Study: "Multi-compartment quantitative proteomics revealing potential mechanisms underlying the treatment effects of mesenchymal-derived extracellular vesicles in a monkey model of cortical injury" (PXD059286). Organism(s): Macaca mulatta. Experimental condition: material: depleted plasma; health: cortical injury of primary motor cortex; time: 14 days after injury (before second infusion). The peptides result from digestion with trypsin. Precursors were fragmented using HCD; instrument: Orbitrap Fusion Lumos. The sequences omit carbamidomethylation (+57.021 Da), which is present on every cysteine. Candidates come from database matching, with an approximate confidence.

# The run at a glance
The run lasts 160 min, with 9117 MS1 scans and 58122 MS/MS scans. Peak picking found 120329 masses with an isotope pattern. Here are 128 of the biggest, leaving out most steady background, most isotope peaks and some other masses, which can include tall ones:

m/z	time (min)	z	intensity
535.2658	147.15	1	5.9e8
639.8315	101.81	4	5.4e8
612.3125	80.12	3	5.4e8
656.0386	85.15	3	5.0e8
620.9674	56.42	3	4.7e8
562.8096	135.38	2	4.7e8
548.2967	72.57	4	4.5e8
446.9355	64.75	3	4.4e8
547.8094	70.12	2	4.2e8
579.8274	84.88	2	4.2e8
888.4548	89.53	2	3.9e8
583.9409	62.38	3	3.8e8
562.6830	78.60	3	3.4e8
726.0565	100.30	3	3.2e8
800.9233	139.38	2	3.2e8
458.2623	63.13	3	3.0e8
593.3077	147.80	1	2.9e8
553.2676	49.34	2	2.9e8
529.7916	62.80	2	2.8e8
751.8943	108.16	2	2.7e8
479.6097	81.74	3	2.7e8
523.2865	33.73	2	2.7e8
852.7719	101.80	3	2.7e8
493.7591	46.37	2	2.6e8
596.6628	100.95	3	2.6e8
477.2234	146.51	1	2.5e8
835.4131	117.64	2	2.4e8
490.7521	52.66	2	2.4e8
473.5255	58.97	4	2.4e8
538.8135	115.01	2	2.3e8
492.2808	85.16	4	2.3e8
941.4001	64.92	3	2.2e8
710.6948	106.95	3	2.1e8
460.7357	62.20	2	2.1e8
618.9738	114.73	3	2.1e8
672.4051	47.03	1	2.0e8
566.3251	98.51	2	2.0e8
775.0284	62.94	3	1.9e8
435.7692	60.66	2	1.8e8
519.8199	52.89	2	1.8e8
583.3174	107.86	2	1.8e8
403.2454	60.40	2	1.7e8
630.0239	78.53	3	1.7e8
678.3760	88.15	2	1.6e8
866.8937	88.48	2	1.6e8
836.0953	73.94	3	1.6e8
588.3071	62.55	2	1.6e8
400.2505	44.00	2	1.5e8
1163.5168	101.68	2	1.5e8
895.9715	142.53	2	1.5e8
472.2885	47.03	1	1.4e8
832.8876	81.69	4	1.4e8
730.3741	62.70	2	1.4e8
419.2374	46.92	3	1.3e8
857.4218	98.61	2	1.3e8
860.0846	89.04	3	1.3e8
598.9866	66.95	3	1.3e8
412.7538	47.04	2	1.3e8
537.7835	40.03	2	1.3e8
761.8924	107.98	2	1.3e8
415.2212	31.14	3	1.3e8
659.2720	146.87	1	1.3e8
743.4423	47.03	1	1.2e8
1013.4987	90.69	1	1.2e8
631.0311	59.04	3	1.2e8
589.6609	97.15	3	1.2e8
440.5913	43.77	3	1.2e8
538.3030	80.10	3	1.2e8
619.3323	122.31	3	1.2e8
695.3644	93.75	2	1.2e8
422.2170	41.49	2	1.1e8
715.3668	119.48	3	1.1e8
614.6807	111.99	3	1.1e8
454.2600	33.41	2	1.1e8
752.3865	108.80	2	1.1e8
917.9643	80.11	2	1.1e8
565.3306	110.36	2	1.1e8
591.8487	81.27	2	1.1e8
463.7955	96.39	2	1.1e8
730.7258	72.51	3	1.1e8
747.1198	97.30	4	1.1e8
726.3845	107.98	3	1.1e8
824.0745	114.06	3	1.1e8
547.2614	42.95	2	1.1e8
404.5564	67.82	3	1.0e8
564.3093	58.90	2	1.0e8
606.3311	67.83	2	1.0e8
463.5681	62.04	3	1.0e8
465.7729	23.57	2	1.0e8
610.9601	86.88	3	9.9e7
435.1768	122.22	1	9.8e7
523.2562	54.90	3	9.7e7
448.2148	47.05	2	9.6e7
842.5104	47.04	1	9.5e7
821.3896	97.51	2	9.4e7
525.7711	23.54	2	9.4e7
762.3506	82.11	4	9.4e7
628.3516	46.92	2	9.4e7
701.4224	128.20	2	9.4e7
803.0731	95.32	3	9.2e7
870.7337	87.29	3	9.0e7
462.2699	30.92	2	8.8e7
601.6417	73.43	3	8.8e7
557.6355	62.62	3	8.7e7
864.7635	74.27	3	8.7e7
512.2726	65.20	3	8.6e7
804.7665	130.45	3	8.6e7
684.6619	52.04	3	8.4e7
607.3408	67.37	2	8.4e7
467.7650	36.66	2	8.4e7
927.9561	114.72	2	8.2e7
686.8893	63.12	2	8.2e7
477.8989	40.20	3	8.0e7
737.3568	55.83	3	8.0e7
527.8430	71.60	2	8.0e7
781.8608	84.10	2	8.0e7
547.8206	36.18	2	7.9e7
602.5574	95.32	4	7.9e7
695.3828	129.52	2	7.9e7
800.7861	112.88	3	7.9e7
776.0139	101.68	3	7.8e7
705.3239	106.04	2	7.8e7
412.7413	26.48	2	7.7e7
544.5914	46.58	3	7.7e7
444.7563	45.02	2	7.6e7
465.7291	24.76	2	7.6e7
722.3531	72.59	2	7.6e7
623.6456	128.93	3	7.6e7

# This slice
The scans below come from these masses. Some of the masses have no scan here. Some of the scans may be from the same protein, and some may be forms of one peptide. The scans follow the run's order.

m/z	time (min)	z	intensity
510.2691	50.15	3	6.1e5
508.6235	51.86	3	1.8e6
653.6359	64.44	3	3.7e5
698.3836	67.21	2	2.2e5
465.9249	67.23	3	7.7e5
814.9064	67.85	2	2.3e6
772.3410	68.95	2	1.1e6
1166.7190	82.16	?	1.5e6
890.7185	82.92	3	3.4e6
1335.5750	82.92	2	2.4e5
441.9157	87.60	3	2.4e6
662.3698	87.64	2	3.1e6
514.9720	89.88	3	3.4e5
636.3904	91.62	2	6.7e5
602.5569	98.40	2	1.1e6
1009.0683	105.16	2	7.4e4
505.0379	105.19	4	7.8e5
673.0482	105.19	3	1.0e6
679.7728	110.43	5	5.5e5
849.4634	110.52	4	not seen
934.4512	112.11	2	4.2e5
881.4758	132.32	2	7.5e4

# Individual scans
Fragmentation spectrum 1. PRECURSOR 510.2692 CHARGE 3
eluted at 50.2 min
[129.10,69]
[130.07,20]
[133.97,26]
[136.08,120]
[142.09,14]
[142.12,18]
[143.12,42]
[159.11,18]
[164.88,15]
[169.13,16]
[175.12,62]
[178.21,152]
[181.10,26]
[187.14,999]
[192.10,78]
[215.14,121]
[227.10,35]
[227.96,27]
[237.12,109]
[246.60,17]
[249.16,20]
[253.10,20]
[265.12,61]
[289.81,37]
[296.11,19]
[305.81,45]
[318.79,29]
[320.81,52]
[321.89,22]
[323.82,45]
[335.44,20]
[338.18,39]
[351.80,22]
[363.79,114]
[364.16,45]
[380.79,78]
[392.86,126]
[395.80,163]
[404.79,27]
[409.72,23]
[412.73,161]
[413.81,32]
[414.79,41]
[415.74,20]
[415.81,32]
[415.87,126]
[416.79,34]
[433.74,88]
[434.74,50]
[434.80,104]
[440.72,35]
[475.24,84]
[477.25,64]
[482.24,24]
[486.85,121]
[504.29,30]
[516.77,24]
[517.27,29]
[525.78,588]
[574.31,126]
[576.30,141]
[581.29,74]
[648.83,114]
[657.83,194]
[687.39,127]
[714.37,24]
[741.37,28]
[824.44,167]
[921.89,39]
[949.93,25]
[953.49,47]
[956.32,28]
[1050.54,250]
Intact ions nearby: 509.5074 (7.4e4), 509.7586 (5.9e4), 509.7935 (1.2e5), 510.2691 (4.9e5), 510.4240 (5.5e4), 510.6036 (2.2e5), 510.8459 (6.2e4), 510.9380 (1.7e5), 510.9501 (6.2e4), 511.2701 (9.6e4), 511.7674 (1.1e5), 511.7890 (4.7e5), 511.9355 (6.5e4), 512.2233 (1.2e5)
Peptide call: TIYTPEHLVHYR
Reliability: 99%
Labelled peaks:
175.12 → y1
338.18 → y2
475.24 → y3
574.31 → y4
687.39 → y5
824.44 → y6
412.73 → y6²⁺
953.49 → y7
477.25 → y7²⁺
1050.54 → y8
525.78 → y8²⁺
657.83 → y10²⁺
714.37 → y11²⁺
215.14 → b2
576.30 → b5
516.77 → y8-H2O²⁺
648.83 → y10-H2O²⁺
187.14 → a2
227.10 → int PE
237.12 → int YT-CO
265.12 → int YT
364.16 → int PEH
136.08 → imm Y
517.27 → y8-H2O²⁺ isotope

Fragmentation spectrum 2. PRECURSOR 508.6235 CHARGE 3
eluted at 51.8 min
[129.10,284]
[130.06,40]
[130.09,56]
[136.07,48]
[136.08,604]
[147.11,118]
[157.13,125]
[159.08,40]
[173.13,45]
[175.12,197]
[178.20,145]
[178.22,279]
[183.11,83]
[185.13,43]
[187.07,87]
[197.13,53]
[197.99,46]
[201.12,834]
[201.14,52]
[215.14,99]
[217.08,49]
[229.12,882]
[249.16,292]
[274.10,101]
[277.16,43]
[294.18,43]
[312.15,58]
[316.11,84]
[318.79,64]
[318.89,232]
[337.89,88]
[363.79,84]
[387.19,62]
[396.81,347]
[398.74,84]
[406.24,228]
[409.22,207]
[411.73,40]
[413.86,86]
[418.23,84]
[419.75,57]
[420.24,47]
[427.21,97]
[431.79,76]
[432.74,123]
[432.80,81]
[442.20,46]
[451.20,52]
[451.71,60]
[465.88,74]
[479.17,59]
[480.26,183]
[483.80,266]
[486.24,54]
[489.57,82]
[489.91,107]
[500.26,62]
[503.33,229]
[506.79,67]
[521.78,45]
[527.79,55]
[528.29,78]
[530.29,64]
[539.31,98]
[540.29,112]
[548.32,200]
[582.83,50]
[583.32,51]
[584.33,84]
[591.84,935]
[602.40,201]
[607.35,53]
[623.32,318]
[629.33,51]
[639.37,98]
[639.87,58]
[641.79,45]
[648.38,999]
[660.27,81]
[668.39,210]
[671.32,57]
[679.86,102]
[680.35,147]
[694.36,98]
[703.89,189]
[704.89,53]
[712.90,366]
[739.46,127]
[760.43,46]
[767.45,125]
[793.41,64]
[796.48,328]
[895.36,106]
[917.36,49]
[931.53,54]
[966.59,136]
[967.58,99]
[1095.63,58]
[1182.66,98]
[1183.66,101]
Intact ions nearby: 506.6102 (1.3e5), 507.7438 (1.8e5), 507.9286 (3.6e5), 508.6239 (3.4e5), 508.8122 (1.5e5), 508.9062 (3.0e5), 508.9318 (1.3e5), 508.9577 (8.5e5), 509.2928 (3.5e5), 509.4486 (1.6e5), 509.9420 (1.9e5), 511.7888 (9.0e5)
Peptide call: VEISEGLGHVSLRK
Reliability: 99%
Labelled peaks:
147.11 → y1
503.33 → y4
602.40 → y5
739.46 → y6
796.48 → y7
398.74 → y7²⁺
966.59 → y9
483.80 → y9²⁺
1095.63 → y10
548.32 → y10²⁺
1182.66 → y11
591.84 → y11²⁺
648.38 → y12²⁺
712.90 → y13²⁺
229.12 → b2
129.10 → y1-H2O
130.09 → y1-NH3
539.31 → y10-H2O²⁺
582.83 → y11-H2O²⁺
583.32 → y11-NH3²⁺
639.37 → y12-H2O²⁺
639.87 → y12-NH3²⁺
703.89 → y13-H2O²⁺
201.12 → a2
159.08 → int EG-CO
187.07 → int EG
217.08 → int SE
274.10 → int SEG
387.19 → int ISEG
1183.66 → y11 isotope

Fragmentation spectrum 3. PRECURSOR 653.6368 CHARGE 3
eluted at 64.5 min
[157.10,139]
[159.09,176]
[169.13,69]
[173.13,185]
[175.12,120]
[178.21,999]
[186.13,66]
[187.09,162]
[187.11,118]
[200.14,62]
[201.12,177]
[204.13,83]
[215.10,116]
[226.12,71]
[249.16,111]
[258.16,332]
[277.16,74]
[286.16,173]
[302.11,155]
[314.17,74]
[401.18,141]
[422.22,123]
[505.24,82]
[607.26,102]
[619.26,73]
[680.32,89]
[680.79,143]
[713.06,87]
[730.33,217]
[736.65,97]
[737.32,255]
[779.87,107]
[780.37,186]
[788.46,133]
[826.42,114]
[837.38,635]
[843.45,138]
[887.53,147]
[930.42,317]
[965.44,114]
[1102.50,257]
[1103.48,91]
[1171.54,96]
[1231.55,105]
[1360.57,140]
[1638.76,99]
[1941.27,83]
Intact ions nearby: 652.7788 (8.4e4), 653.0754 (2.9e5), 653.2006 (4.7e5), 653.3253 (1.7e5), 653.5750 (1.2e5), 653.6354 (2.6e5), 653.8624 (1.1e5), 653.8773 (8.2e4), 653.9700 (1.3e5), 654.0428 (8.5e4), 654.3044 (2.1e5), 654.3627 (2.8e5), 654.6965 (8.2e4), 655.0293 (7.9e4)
Peptide call: VWDVVEEHDIGCTAGSGK
Reliability: 99%
Labelled peaks:
204.13 → y2
680.32 → y7
737.32 → y8
965.44 → y10
1102.50 → y11
1231.55 → y12
1360.57 → y13
680.79 → y13²⁺
730.33 → y14²⁺
779.87 → y15²⁺
837.38 → y16²⁺
930.42 → y17²⁺
286.16 → b2
401.18 → b3
186.13 → y2-H2O
187.11 → y2-NH3
607.26 → y12-H2O²⁺
258.16 → a2
215.10 → int DV
302.11 → int WD
314.17 → int DVV
159.09 → imm W
780.37 → y15²⁺ isotope

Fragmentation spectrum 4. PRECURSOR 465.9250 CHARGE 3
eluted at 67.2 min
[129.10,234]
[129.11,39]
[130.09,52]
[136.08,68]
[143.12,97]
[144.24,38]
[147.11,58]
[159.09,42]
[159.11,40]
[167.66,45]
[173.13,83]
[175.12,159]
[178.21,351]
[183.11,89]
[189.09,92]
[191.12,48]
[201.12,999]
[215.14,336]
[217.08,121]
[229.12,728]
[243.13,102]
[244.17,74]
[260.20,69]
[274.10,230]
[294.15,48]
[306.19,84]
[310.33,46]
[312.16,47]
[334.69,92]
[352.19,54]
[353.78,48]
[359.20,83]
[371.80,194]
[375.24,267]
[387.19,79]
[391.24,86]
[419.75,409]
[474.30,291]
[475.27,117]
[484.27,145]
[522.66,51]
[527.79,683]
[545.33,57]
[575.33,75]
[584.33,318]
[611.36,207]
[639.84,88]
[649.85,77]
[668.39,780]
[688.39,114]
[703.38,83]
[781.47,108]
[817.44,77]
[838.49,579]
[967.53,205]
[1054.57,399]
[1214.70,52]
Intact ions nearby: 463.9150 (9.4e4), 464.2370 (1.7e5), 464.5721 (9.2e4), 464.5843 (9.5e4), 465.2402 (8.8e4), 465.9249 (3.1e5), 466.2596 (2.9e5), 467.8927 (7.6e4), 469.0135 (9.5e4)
Relative to scan 2, this peptide measures about 128.10 Da lighter. The peaks in common include scan 2's b2. Shifted by that mass, divided by the ion's charge: scan 2's y4 to 375.24 (y3 here), y5 to 474.30 (y4 here), y6 to 611.36 (y5 here), y7 to 668.39 (y6 here), y7²⁺ to 334.69 (y6²⁺ here).
Peptide call: VEISEGLGHVSLR
Reliability: 99%
Labelled peaks:
175.12 → y1
375.24 → y3
474.30 → y4
611.36 → y5
306.19 → y5²⁺
668.39 → y6
334.69 → y6²⁺
781.47 → y7
391.24 → y7²⁺
838.49 → y8
419.75 → y8²⁺
967.53 → y9
484.27 → y9²⁺
1054.57 → y10
527.79 → y10²⁺
352.19 → y10³⁺
584.33 → y11²⁺
229.12 → b2
475.27 → y9-H2O²⁺
575.33 → y11-H2O²⁺
639.84 → y12-H2O²⁺
201.12 → a2
189.09 → int SE-CO
215.14 → int EI-CO
217.08 → int SE
243.13 → int EI
274.10 → int SEG
387.19 → int ISEG

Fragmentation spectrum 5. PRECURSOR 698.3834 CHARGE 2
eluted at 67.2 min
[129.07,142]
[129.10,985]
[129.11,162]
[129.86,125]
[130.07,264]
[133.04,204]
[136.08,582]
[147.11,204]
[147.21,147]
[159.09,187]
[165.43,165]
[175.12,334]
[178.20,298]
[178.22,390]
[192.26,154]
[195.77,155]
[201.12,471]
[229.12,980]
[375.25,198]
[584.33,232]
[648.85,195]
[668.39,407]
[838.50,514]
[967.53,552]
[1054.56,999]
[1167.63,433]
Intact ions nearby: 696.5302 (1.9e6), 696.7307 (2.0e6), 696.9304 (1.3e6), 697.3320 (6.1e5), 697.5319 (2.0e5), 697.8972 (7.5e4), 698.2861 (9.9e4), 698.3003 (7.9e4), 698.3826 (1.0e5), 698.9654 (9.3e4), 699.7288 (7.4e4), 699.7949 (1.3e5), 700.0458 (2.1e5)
The same neutral mass as scan 4, at another charge and at about the same time. Shared peaks include that scan's b2, y1, y6, y8, y9, y10 and y11²⁺.
Peptide call: VEISEGLGHVSLR
Reliability: 99%
Labelled peaks:
175.12 → y1
668.39 → y6
838.50 → y8
967.53 → y9
1054.56 → y10
1167.63 → y11
584.33 → y11²⁺
648.85 → y12²⁺
229.12 → b2
201.12 → a2

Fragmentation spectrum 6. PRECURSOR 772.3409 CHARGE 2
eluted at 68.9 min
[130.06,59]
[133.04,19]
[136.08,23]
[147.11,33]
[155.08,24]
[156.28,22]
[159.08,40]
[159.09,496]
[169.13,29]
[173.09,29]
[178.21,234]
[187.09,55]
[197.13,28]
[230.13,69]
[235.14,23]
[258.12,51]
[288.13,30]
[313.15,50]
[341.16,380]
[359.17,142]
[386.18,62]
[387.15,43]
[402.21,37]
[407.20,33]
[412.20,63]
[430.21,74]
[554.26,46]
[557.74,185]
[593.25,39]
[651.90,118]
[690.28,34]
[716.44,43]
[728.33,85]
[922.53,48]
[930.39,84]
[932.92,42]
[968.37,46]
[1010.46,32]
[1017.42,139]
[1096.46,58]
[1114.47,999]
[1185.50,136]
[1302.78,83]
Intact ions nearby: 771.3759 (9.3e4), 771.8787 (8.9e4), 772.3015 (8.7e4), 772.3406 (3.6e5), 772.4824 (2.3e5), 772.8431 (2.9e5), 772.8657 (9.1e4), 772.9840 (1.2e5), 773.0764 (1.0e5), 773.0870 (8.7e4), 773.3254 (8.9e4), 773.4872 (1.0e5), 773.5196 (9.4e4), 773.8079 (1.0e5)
Peptide call: ATWAPSSDSSFMEK
Reliability: 99%
Labelled peaks:
147.11 → y1
407.20 → y3
554.26 → y4
728.33 → y6
930.39 → y8
1017.42 → y9
1114.47 → y10
557.74 → y10²⁺
1185.50 → y11
593.25 → y11²⁺
173.09 → b2
359.17 → b3
430.21 → b4
1096.46 → y10-H2O
155.08 → b2-H2O
341.16 → b3-H2O
412.20 → b4-H2O
402.21 → a4
230.13 → int WA-CO
258.12 → int WA
288.13 → int TW
387.15 → int PSSD
159.09 → imm W

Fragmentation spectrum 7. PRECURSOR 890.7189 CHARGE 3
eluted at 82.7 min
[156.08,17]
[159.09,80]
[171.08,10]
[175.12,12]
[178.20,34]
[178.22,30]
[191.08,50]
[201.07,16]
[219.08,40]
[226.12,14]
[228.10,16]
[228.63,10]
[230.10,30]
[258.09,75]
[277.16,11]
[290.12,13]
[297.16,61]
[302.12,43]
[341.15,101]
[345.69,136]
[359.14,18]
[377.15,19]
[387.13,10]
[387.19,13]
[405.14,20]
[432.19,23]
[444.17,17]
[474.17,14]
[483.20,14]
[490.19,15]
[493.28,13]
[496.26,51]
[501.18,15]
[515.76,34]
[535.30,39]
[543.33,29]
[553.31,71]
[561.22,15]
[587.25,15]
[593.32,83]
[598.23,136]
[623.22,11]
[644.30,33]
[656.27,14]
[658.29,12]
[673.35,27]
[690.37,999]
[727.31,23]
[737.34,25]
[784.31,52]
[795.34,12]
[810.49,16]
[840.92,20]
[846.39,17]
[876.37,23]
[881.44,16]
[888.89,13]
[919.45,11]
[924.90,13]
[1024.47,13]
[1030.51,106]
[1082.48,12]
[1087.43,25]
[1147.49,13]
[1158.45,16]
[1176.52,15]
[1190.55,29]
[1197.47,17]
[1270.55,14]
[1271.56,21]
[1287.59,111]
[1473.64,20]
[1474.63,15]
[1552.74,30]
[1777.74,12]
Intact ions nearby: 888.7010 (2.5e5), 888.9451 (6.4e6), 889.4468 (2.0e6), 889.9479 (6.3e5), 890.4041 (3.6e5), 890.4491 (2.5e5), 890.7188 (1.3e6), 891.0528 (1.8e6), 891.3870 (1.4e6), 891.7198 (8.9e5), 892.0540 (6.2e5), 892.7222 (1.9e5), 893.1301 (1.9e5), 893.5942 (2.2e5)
Peptide call: MSTGMDSLASTDWPCPQDPPPSRH
Reliability: 99%
Labelled peaks:
156.08 → y1
496.26 → y4
593.32 → y5
297.16 → y5²⁺
690.37 → y6
345.69 → y6²⁺
1030.51 → y9
515.76 → y9²⁺
1190.55 → y10
1287.59 → y11
644.30 → y11²⁺
737.34 → y12²⁺
888.89 → y15²⁺
1024.47 → y18²⁺
1147.49 → y20²⁺
219.08 → b2
377.15 → b4
623.22 → b6
1197.47 → b12
673.35 → y6-NH3
1270.55 → y11-NH3
201.07 → b2-H2O
302.12 → b3-H2O
359.14 → b4-H2O
191.08 → a2
226.12 → int PQ
230.10 → int PC-CO
258.09 → int PC
290.12 → int TGM
341.15 → int PQD
387.19 → int DSLA
405.14 → int TGMD
444.17 → int WPC
483.20 → int PCPQ
501.18 → int CPQD
535.30 → int PPPSR
598.23 → int PCPQD
159.09 → imm W
1271.56 → y11-NH3 isotope

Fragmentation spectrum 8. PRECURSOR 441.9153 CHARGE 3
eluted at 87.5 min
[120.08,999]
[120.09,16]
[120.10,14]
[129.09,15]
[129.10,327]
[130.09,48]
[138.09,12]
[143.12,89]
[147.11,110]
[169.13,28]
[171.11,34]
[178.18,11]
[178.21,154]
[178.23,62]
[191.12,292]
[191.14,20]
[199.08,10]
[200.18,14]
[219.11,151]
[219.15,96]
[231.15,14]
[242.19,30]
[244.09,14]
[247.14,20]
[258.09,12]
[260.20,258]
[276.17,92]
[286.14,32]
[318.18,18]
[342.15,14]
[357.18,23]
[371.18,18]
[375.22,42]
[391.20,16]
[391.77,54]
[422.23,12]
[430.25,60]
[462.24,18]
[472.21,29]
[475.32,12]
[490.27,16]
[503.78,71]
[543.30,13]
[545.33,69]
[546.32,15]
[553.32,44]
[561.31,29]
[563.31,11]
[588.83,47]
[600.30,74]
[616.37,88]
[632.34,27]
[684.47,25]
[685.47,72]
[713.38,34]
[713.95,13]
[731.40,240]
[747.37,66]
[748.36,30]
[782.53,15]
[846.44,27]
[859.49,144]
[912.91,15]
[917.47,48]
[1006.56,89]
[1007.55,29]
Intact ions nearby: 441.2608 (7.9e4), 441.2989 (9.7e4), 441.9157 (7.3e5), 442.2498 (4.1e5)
Peptide call: FAVFKDAGLDLK
Reliability: 99%
Labelled peaks:
147.11 → y1
260.20 → y2
375.22 → y3
545.33 → y5
616.37 → y6
731.40 → y7
859.49 → y8
430.25 → y8²⁺
1006.56 → y9
503.78 → y9²⁺
553.32 → y10²⁺
588.83 → y11²⁺
219.11 → b2
318.18 → b3
129.10 → y1-H2O
130.09 → y1-NH3
242.19 → y2-H2O
713.38 → y7-H2O
191.12 → a2
143.12 → int AV-CO
171.11 → int AV
219.15 → int VF-CO
244.09 → int DAG
247.14 → int VF
276.17 → int FK
286.14 → int GLD
357.18 → int DAGL
391.20 → int FKD
490.27 → int VFKD
120.08 → imm F

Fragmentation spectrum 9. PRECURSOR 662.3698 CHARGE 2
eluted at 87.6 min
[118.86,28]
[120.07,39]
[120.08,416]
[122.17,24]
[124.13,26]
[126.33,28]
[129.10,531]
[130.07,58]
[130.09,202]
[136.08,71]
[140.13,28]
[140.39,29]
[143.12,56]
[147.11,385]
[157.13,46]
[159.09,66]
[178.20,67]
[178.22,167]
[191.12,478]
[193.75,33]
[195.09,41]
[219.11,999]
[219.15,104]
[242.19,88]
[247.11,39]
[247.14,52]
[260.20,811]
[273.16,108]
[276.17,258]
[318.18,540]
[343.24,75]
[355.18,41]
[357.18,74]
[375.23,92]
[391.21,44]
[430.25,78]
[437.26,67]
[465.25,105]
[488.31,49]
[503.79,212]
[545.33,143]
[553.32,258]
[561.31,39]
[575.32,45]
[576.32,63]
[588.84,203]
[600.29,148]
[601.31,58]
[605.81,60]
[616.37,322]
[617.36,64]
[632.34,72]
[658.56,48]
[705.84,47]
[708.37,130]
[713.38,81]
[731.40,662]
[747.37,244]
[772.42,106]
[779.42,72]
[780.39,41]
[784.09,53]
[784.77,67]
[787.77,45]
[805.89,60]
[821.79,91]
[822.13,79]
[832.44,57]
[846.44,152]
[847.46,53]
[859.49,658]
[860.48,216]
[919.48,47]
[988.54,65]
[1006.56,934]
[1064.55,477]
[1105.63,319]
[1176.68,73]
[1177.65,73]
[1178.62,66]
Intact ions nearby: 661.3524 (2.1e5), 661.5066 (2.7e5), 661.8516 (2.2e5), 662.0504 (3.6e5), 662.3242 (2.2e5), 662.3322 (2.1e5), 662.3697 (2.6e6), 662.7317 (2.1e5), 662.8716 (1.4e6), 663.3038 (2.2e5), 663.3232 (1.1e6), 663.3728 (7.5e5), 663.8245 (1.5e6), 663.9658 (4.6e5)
The same neutral mass as scan 8, in a different charge state and at about the same time. The peaks in common include scan 8's y6, y7, y8, y8²⁺, y9, y9²⁺, y10²⁺ and y11²⁺.
Peptide call: FAVFKDAGLDLK
Reliability: 99%
Labelled peaks:
147.11 → y1
260.20 → y2
375.23 → y3
488.31 → y4
545.33 → y5
616.37 → y6
731.40 → y7
859.49 → y8
430.25 → y8²⁺
1006.56 → y9
503.79 → y9²⁺
1105.63 → y10
553.32 → y10²⁺
1176.68 → y11
588.84 → y11²⁺
219.11 → b2
318.18 → b3
465.25 → b4
708.37 → b6
779.42 → b7
1064.55 → b10
129.10 → y1-H2O
130.09 → y1-NH3
242.19 → y2-H2O
713.38 → y7-H2O
988.54 → y9-H2O
576.32 → b5-NH3
191.12 → a2
437.26 → a4
276.17 → int FK
357.18 → int DAGL
120.08 → imm F

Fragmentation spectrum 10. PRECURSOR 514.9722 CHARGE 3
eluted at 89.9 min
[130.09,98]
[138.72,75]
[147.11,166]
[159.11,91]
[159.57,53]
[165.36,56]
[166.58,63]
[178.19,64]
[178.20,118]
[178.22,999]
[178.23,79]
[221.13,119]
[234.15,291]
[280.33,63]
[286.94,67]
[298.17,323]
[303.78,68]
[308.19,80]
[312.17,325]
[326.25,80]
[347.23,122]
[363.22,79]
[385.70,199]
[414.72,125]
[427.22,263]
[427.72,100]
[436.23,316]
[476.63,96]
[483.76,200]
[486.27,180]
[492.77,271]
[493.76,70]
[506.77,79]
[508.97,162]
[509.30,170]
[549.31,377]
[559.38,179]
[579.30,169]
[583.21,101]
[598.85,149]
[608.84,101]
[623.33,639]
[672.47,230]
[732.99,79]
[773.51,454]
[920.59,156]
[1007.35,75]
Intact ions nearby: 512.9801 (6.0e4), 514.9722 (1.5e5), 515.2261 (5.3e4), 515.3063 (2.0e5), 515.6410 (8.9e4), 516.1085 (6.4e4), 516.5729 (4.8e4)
Peptide call: DRITHFTILVLSK
Reliability: 99%
Labelled peaks:
147.11 → y1
234.15 → y2
347.23 → y3
559.38 → y5
672.47 → y6
773.51 → y7
920.59 → y8
476.63 → y12³⁺
486.27 → b4
623.33 → b5
312.17 → b5²⁺
385.70 → b6²⁺
436.23 → b7²⁺
492.77 → b8²⁺
549.31 → b9²⁺
598.85 → b10²⁺
130.09 → y1-NH3
427.22 → b7-H2O²⁺
427.72 → b7-NH3²⁺
483.76 → b8-H2O²⁺
508.97 → p-H2O³⁺
509.30 → p-NH3³⁺
326.25 → int ILV

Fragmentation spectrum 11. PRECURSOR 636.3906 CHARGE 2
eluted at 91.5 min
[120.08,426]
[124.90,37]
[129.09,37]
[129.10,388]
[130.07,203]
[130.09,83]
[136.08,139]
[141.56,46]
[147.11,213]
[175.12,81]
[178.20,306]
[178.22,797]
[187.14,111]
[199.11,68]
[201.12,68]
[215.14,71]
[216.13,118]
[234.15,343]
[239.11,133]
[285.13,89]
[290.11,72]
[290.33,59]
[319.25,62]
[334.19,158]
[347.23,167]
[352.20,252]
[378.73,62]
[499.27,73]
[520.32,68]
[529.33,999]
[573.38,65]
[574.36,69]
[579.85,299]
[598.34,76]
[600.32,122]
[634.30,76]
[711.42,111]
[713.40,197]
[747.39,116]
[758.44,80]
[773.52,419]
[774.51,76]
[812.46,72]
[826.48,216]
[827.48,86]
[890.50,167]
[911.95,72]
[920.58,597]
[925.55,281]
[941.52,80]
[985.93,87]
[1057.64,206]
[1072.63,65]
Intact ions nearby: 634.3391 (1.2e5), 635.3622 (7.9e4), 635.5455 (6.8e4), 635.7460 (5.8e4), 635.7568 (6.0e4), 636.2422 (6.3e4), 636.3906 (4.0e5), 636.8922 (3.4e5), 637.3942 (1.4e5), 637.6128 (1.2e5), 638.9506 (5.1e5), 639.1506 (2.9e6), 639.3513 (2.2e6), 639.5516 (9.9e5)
Relative to scan 10, the neutral mass is about 271.13 Da lighter. Shared peaks include that scan's y1, y2, y3, y7 and y8. Moved by the same mass: that scan's b4 to 215.14 (b2 here), b5 to 352.20 (b3 here).
Peptide call: ITHFTILVLSK
Reliability: 99%
Labelled peaks:
147.11 → y1
234.15 → y2
347.23 → y3
773.52 → y7
920.58 → y8
1057.64 → y9
529.33 → y9²⁺
579.85 → y10²⁺
215.14 → b2
352.20 → b3
499.27 → b4
600.32 → b5
713.40 → b6
826.48 → b7
925.55 → b8
129.10 → y1-H2O
130.09 → y1-NH3
216.13 → y2-H2O
520.32 → y9-H2O²⁺
334.19 → b3-H2O
187.14 → a2
201.12 → int LS
239.11 → int TH
285.13 → int HF
120.08 → imm F

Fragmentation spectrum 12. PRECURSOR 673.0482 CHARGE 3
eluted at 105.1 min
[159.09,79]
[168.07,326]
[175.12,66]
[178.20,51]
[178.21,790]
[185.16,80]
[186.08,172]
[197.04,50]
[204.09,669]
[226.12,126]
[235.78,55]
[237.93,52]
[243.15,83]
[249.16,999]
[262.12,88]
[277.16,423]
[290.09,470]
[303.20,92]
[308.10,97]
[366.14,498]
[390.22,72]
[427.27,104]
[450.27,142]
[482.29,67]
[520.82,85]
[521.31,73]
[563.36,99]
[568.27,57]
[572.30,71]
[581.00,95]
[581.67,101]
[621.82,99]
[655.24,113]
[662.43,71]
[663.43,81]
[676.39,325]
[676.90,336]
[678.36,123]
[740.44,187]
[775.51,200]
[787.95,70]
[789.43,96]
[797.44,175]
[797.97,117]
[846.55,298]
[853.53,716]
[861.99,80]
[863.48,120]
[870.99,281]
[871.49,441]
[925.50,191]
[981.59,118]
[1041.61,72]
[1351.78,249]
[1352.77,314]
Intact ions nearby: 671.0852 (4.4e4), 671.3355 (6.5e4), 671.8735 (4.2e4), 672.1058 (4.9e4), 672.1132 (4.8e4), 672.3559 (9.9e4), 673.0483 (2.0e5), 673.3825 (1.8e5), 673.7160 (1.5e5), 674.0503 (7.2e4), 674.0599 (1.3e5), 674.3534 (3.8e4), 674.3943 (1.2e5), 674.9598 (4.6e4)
Peptide call: YIFNKPVDGHALVIFGVK
Reliability: 99%
Labelled peaks:
303.20 → y3
450.27 → y4
563.36 → y5
662.43 → y6
775.51 → y7
846.55 → y8
520.82 → y10²⁺
1351.78 → y13
676.39 → y13²⁺
740.44 → y14²⁺
870.99 → y16²⁺
581.00 → y16³⁺
277.16 → b2
621.82 → b11²⁺
678.36 → b12²⁺
861.99 → y16-H2O²⁺
249.16 → a2
390.22 → int FNK
676.90 → y13²⁺ isotope
871.49 → y16²⁺ isotope
1352.77 → y13 isotope

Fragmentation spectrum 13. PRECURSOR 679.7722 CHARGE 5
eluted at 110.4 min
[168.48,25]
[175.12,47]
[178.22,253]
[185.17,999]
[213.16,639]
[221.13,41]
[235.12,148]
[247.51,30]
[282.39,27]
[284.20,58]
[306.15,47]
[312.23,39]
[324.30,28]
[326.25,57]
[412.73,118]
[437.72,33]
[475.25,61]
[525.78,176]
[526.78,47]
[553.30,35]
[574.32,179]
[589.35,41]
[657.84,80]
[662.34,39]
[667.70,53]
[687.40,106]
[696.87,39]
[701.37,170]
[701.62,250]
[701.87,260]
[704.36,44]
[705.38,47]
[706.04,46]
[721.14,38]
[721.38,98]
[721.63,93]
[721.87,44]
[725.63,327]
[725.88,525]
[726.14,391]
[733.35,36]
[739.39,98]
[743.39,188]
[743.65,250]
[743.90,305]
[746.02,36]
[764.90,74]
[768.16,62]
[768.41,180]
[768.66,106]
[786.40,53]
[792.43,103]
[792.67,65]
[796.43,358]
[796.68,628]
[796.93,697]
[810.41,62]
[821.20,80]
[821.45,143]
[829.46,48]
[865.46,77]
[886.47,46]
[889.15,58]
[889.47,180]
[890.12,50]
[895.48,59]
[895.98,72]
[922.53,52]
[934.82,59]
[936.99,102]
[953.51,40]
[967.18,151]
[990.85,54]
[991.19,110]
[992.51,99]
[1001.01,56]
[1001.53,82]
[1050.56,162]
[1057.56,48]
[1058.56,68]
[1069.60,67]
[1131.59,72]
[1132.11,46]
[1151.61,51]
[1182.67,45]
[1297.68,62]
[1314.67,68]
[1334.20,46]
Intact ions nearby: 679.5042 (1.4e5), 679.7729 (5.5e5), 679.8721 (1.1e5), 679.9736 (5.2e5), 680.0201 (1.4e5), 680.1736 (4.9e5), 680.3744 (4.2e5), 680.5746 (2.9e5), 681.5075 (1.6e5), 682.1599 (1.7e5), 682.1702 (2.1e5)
Against scan 1, this peptide measures about 1866.04 Da heavier. Recurring here: that scan's y3, y4, y5, y6²⁺, y7, y8, y8²⁺ and y10²⁺.
Peptide call: IVLVAPHAGYIFIQTDKTIYTPEHLVHYR
Reliability: 99%
Labelled peaks:
175.12 → y1
475.25 → y3
574.32 → y4
687.40 → y5
412.73 → y6²⁺
953.51 → y7
1050.56 → y8
525.78 → y8²⁺
1151.61 → y9
1314.67 → y10
657.84 → y10²⁺
764.90 → y12²⁺
886.47 → y14²⁺
936.99 → y15²⁺
1001.01 → y16²⁺
1057.56 → y17²⁺
705.38 → y17³⁺
1297.68 → y21²⁺
865.46 → y21³⁺
889.15 → y22³⁺
934.82 → y23³⁺
967.18 → y24³⁺
990.85 → y25³⁺
213.16 → b2
326.25 → b3
992.51 → y16-NH3²⁺
185.17 → a2
284.20 → int LVA
312.23 → int VLV

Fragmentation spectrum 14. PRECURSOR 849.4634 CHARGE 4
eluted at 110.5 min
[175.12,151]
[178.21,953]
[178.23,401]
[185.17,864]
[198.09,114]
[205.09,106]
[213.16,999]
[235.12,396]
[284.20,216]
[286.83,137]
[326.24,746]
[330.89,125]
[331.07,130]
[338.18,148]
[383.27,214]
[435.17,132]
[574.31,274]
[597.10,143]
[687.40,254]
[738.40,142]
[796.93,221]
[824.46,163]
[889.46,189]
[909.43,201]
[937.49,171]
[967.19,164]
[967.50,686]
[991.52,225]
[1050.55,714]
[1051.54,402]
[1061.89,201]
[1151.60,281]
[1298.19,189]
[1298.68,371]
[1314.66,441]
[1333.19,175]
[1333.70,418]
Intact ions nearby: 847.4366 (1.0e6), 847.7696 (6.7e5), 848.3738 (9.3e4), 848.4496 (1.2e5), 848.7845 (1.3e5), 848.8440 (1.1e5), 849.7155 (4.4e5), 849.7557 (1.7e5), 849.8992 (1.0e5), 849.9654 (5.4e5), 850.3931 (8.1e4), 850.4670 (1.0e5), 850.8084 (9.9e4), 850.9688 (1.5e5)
Same neutral mass as scan 13, in a different charge state and at about the same time. The peaks in common include that scan's b2, b3, y1, y4, y5, y8, y9 and y10.
Peptide call: IVLVAPHAGYIFIQTDKTIYTPEHLVHYR
Reliability: 90%
Labelled peaks:
175.12 → y1
338.18 → y2
574.31 → y4
687.40 → y5
824.46 → y6
1050.55 → y8
1151.60 → y9
1314.66 → y10
1333.19 → y22²⁺
213.16 → b2
326.24 → b3
185.17 → a2
235.12 → int PH
284.20 → int LVA
383.27 → int VLVA
1333.70 → y22²⁺ isotope

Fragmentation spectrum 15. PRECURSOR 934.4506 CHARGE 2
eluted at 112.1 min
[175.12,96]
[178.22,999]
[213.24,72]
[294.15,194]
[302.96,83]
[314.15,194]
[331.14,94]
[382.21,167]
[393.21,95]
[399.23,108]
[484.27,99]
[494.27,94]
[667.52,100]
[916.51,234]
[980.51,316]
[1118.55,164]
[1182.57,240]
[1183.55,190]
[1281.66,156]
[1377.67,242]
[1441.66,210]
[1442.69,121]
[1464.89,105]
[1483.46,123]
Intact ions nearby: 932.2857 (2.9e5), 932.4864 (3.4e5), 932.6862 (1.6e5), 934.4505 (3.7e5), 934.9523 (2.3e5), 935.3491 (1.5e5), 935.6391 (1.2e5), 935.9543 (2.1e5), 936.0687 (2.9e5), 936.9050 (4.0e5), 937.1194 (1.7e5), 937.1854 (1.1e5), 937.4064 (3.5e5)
Peptide call: AGQGLCVSDPFELTVM[Oxidation]K
Reliability: 99%
Labelled peaks:
294.15 → y2
393.21 → y3
494.27 → y4
980.51 → y8
1182.57 → y10
1281.66 → y11
1441.66 → y12
314.15 → b4
916.51 → y8-CH4SO
1377.67 → y12-CH4SO
331.14 → int GLC

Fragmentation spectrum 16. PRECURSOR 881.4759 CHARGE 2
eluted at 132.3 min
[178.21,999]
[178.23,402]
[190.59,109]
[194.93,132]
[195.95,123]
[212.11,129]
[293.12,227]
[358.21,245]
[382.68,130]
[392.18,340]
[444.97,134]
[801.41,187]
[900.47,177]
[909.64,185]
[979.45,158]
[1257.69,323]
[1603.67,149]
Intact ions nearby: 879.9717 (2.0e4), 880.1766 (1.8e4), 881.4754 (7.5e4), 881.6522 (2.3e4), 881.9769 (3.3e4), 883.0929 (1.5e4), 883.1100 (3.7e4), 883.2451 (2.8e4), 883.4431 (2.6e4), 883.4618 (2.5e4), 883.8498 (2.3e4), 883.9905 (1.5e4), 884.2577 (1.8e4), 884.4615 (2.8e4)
Peptide call: EYVLPSFEVQLVPNK
Reliability: 90%
Labelled peaks:
358.21 → y3
1257.69 → y11
293.12 → b2
392.18 → b3

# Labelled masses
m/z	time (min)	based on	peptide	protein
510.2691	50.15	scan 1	TIYTPEHLVHYR	Complement C3 (A0A1D5QCC0)
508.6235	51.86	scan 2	VEISEGLGHVSLRK	Complement C3 (A0A1D5QCC0)
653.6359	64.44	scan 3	VWDVVEEHDIGCTAGSGK	Complement C3 (A0A1D5QCC0)
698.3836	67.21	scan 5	VEISEGLGHVSLR	Complement C3 (A0A1D5QCC0)
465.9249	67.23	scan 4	VEISEGLGHVSLR	Complement C3 (A0A1D5QCC0)
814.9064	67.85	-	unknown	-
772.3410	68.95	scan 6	ATWAPSSDSSFMEK	Complement C3 (A0A1D5QCC0)
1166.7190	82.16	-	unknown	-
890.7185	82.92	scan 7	MSTGMDSLASTDWPCPQDPPPSRH	Complement C3 (A0A1D5QCC0)
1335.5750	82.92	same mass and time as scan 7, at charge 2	MSTGMDSLASTDWPCPQDPPPSRH	Complement C3 (A0A1D5QCC0)
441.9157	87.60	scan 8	FAVFKDAGLDLK	Complement C3 (A0A1D5QCC0)
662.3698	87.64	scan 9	FAVFKDAGLDLK	Complement C3 (A0A1D5QCC0)
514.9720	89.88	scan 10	DRITHFTILVLSK	Complement C3 (A0A1D5QCC0)
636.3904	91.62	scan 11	ITHFTILVLSK	Complement C3 (A0A1D5QCC0)
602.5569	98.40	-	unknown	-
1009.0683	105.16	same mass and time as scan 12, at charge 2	YIFNKPVDGHALVIFGVK	Complement C3 (A0A1D5QCC0)
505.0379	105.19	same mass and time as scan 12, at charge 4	YIFNKPVDGHALVIFGVK	Complement C3 (A0A1D5QCC0)
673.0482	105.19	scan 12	YIFNKPVDGHALVIFGVK	Complement C3 (A0A1D5QCC0)
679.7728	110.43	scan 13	IVLVAPHAGYIFIQTDKTIYTPEHLVHYR	Complement C3 (A0A1D5QCC0)
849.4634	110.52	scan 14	IVLVAPHAGYIFIQTDKTIYTPEHLVHYR	Complement C3 (A0A1D5QCC0)
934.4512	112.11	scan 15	AGQGLCVSDPFELTVM[Oxidation]K	Complement C3 (A0A1D5QCC0)
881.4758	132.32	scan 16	EYVLPSFEVQLVPNK	Complement C3 (A0A1D5QCC0)

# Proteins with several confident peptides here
- Scans 1, 2, 3, 4, 5, 6, 7, 8, 9, 10, 11, 12, 13, 14, 15 and 16: 13 peptides of Complement C3 (LOC714514, A0A1D5QCC0). These scans cover residues 202-244, 320-334, 352-369, 384-397, 573-585, 706-723, 726-761 and 904-920 of its 1747 residues.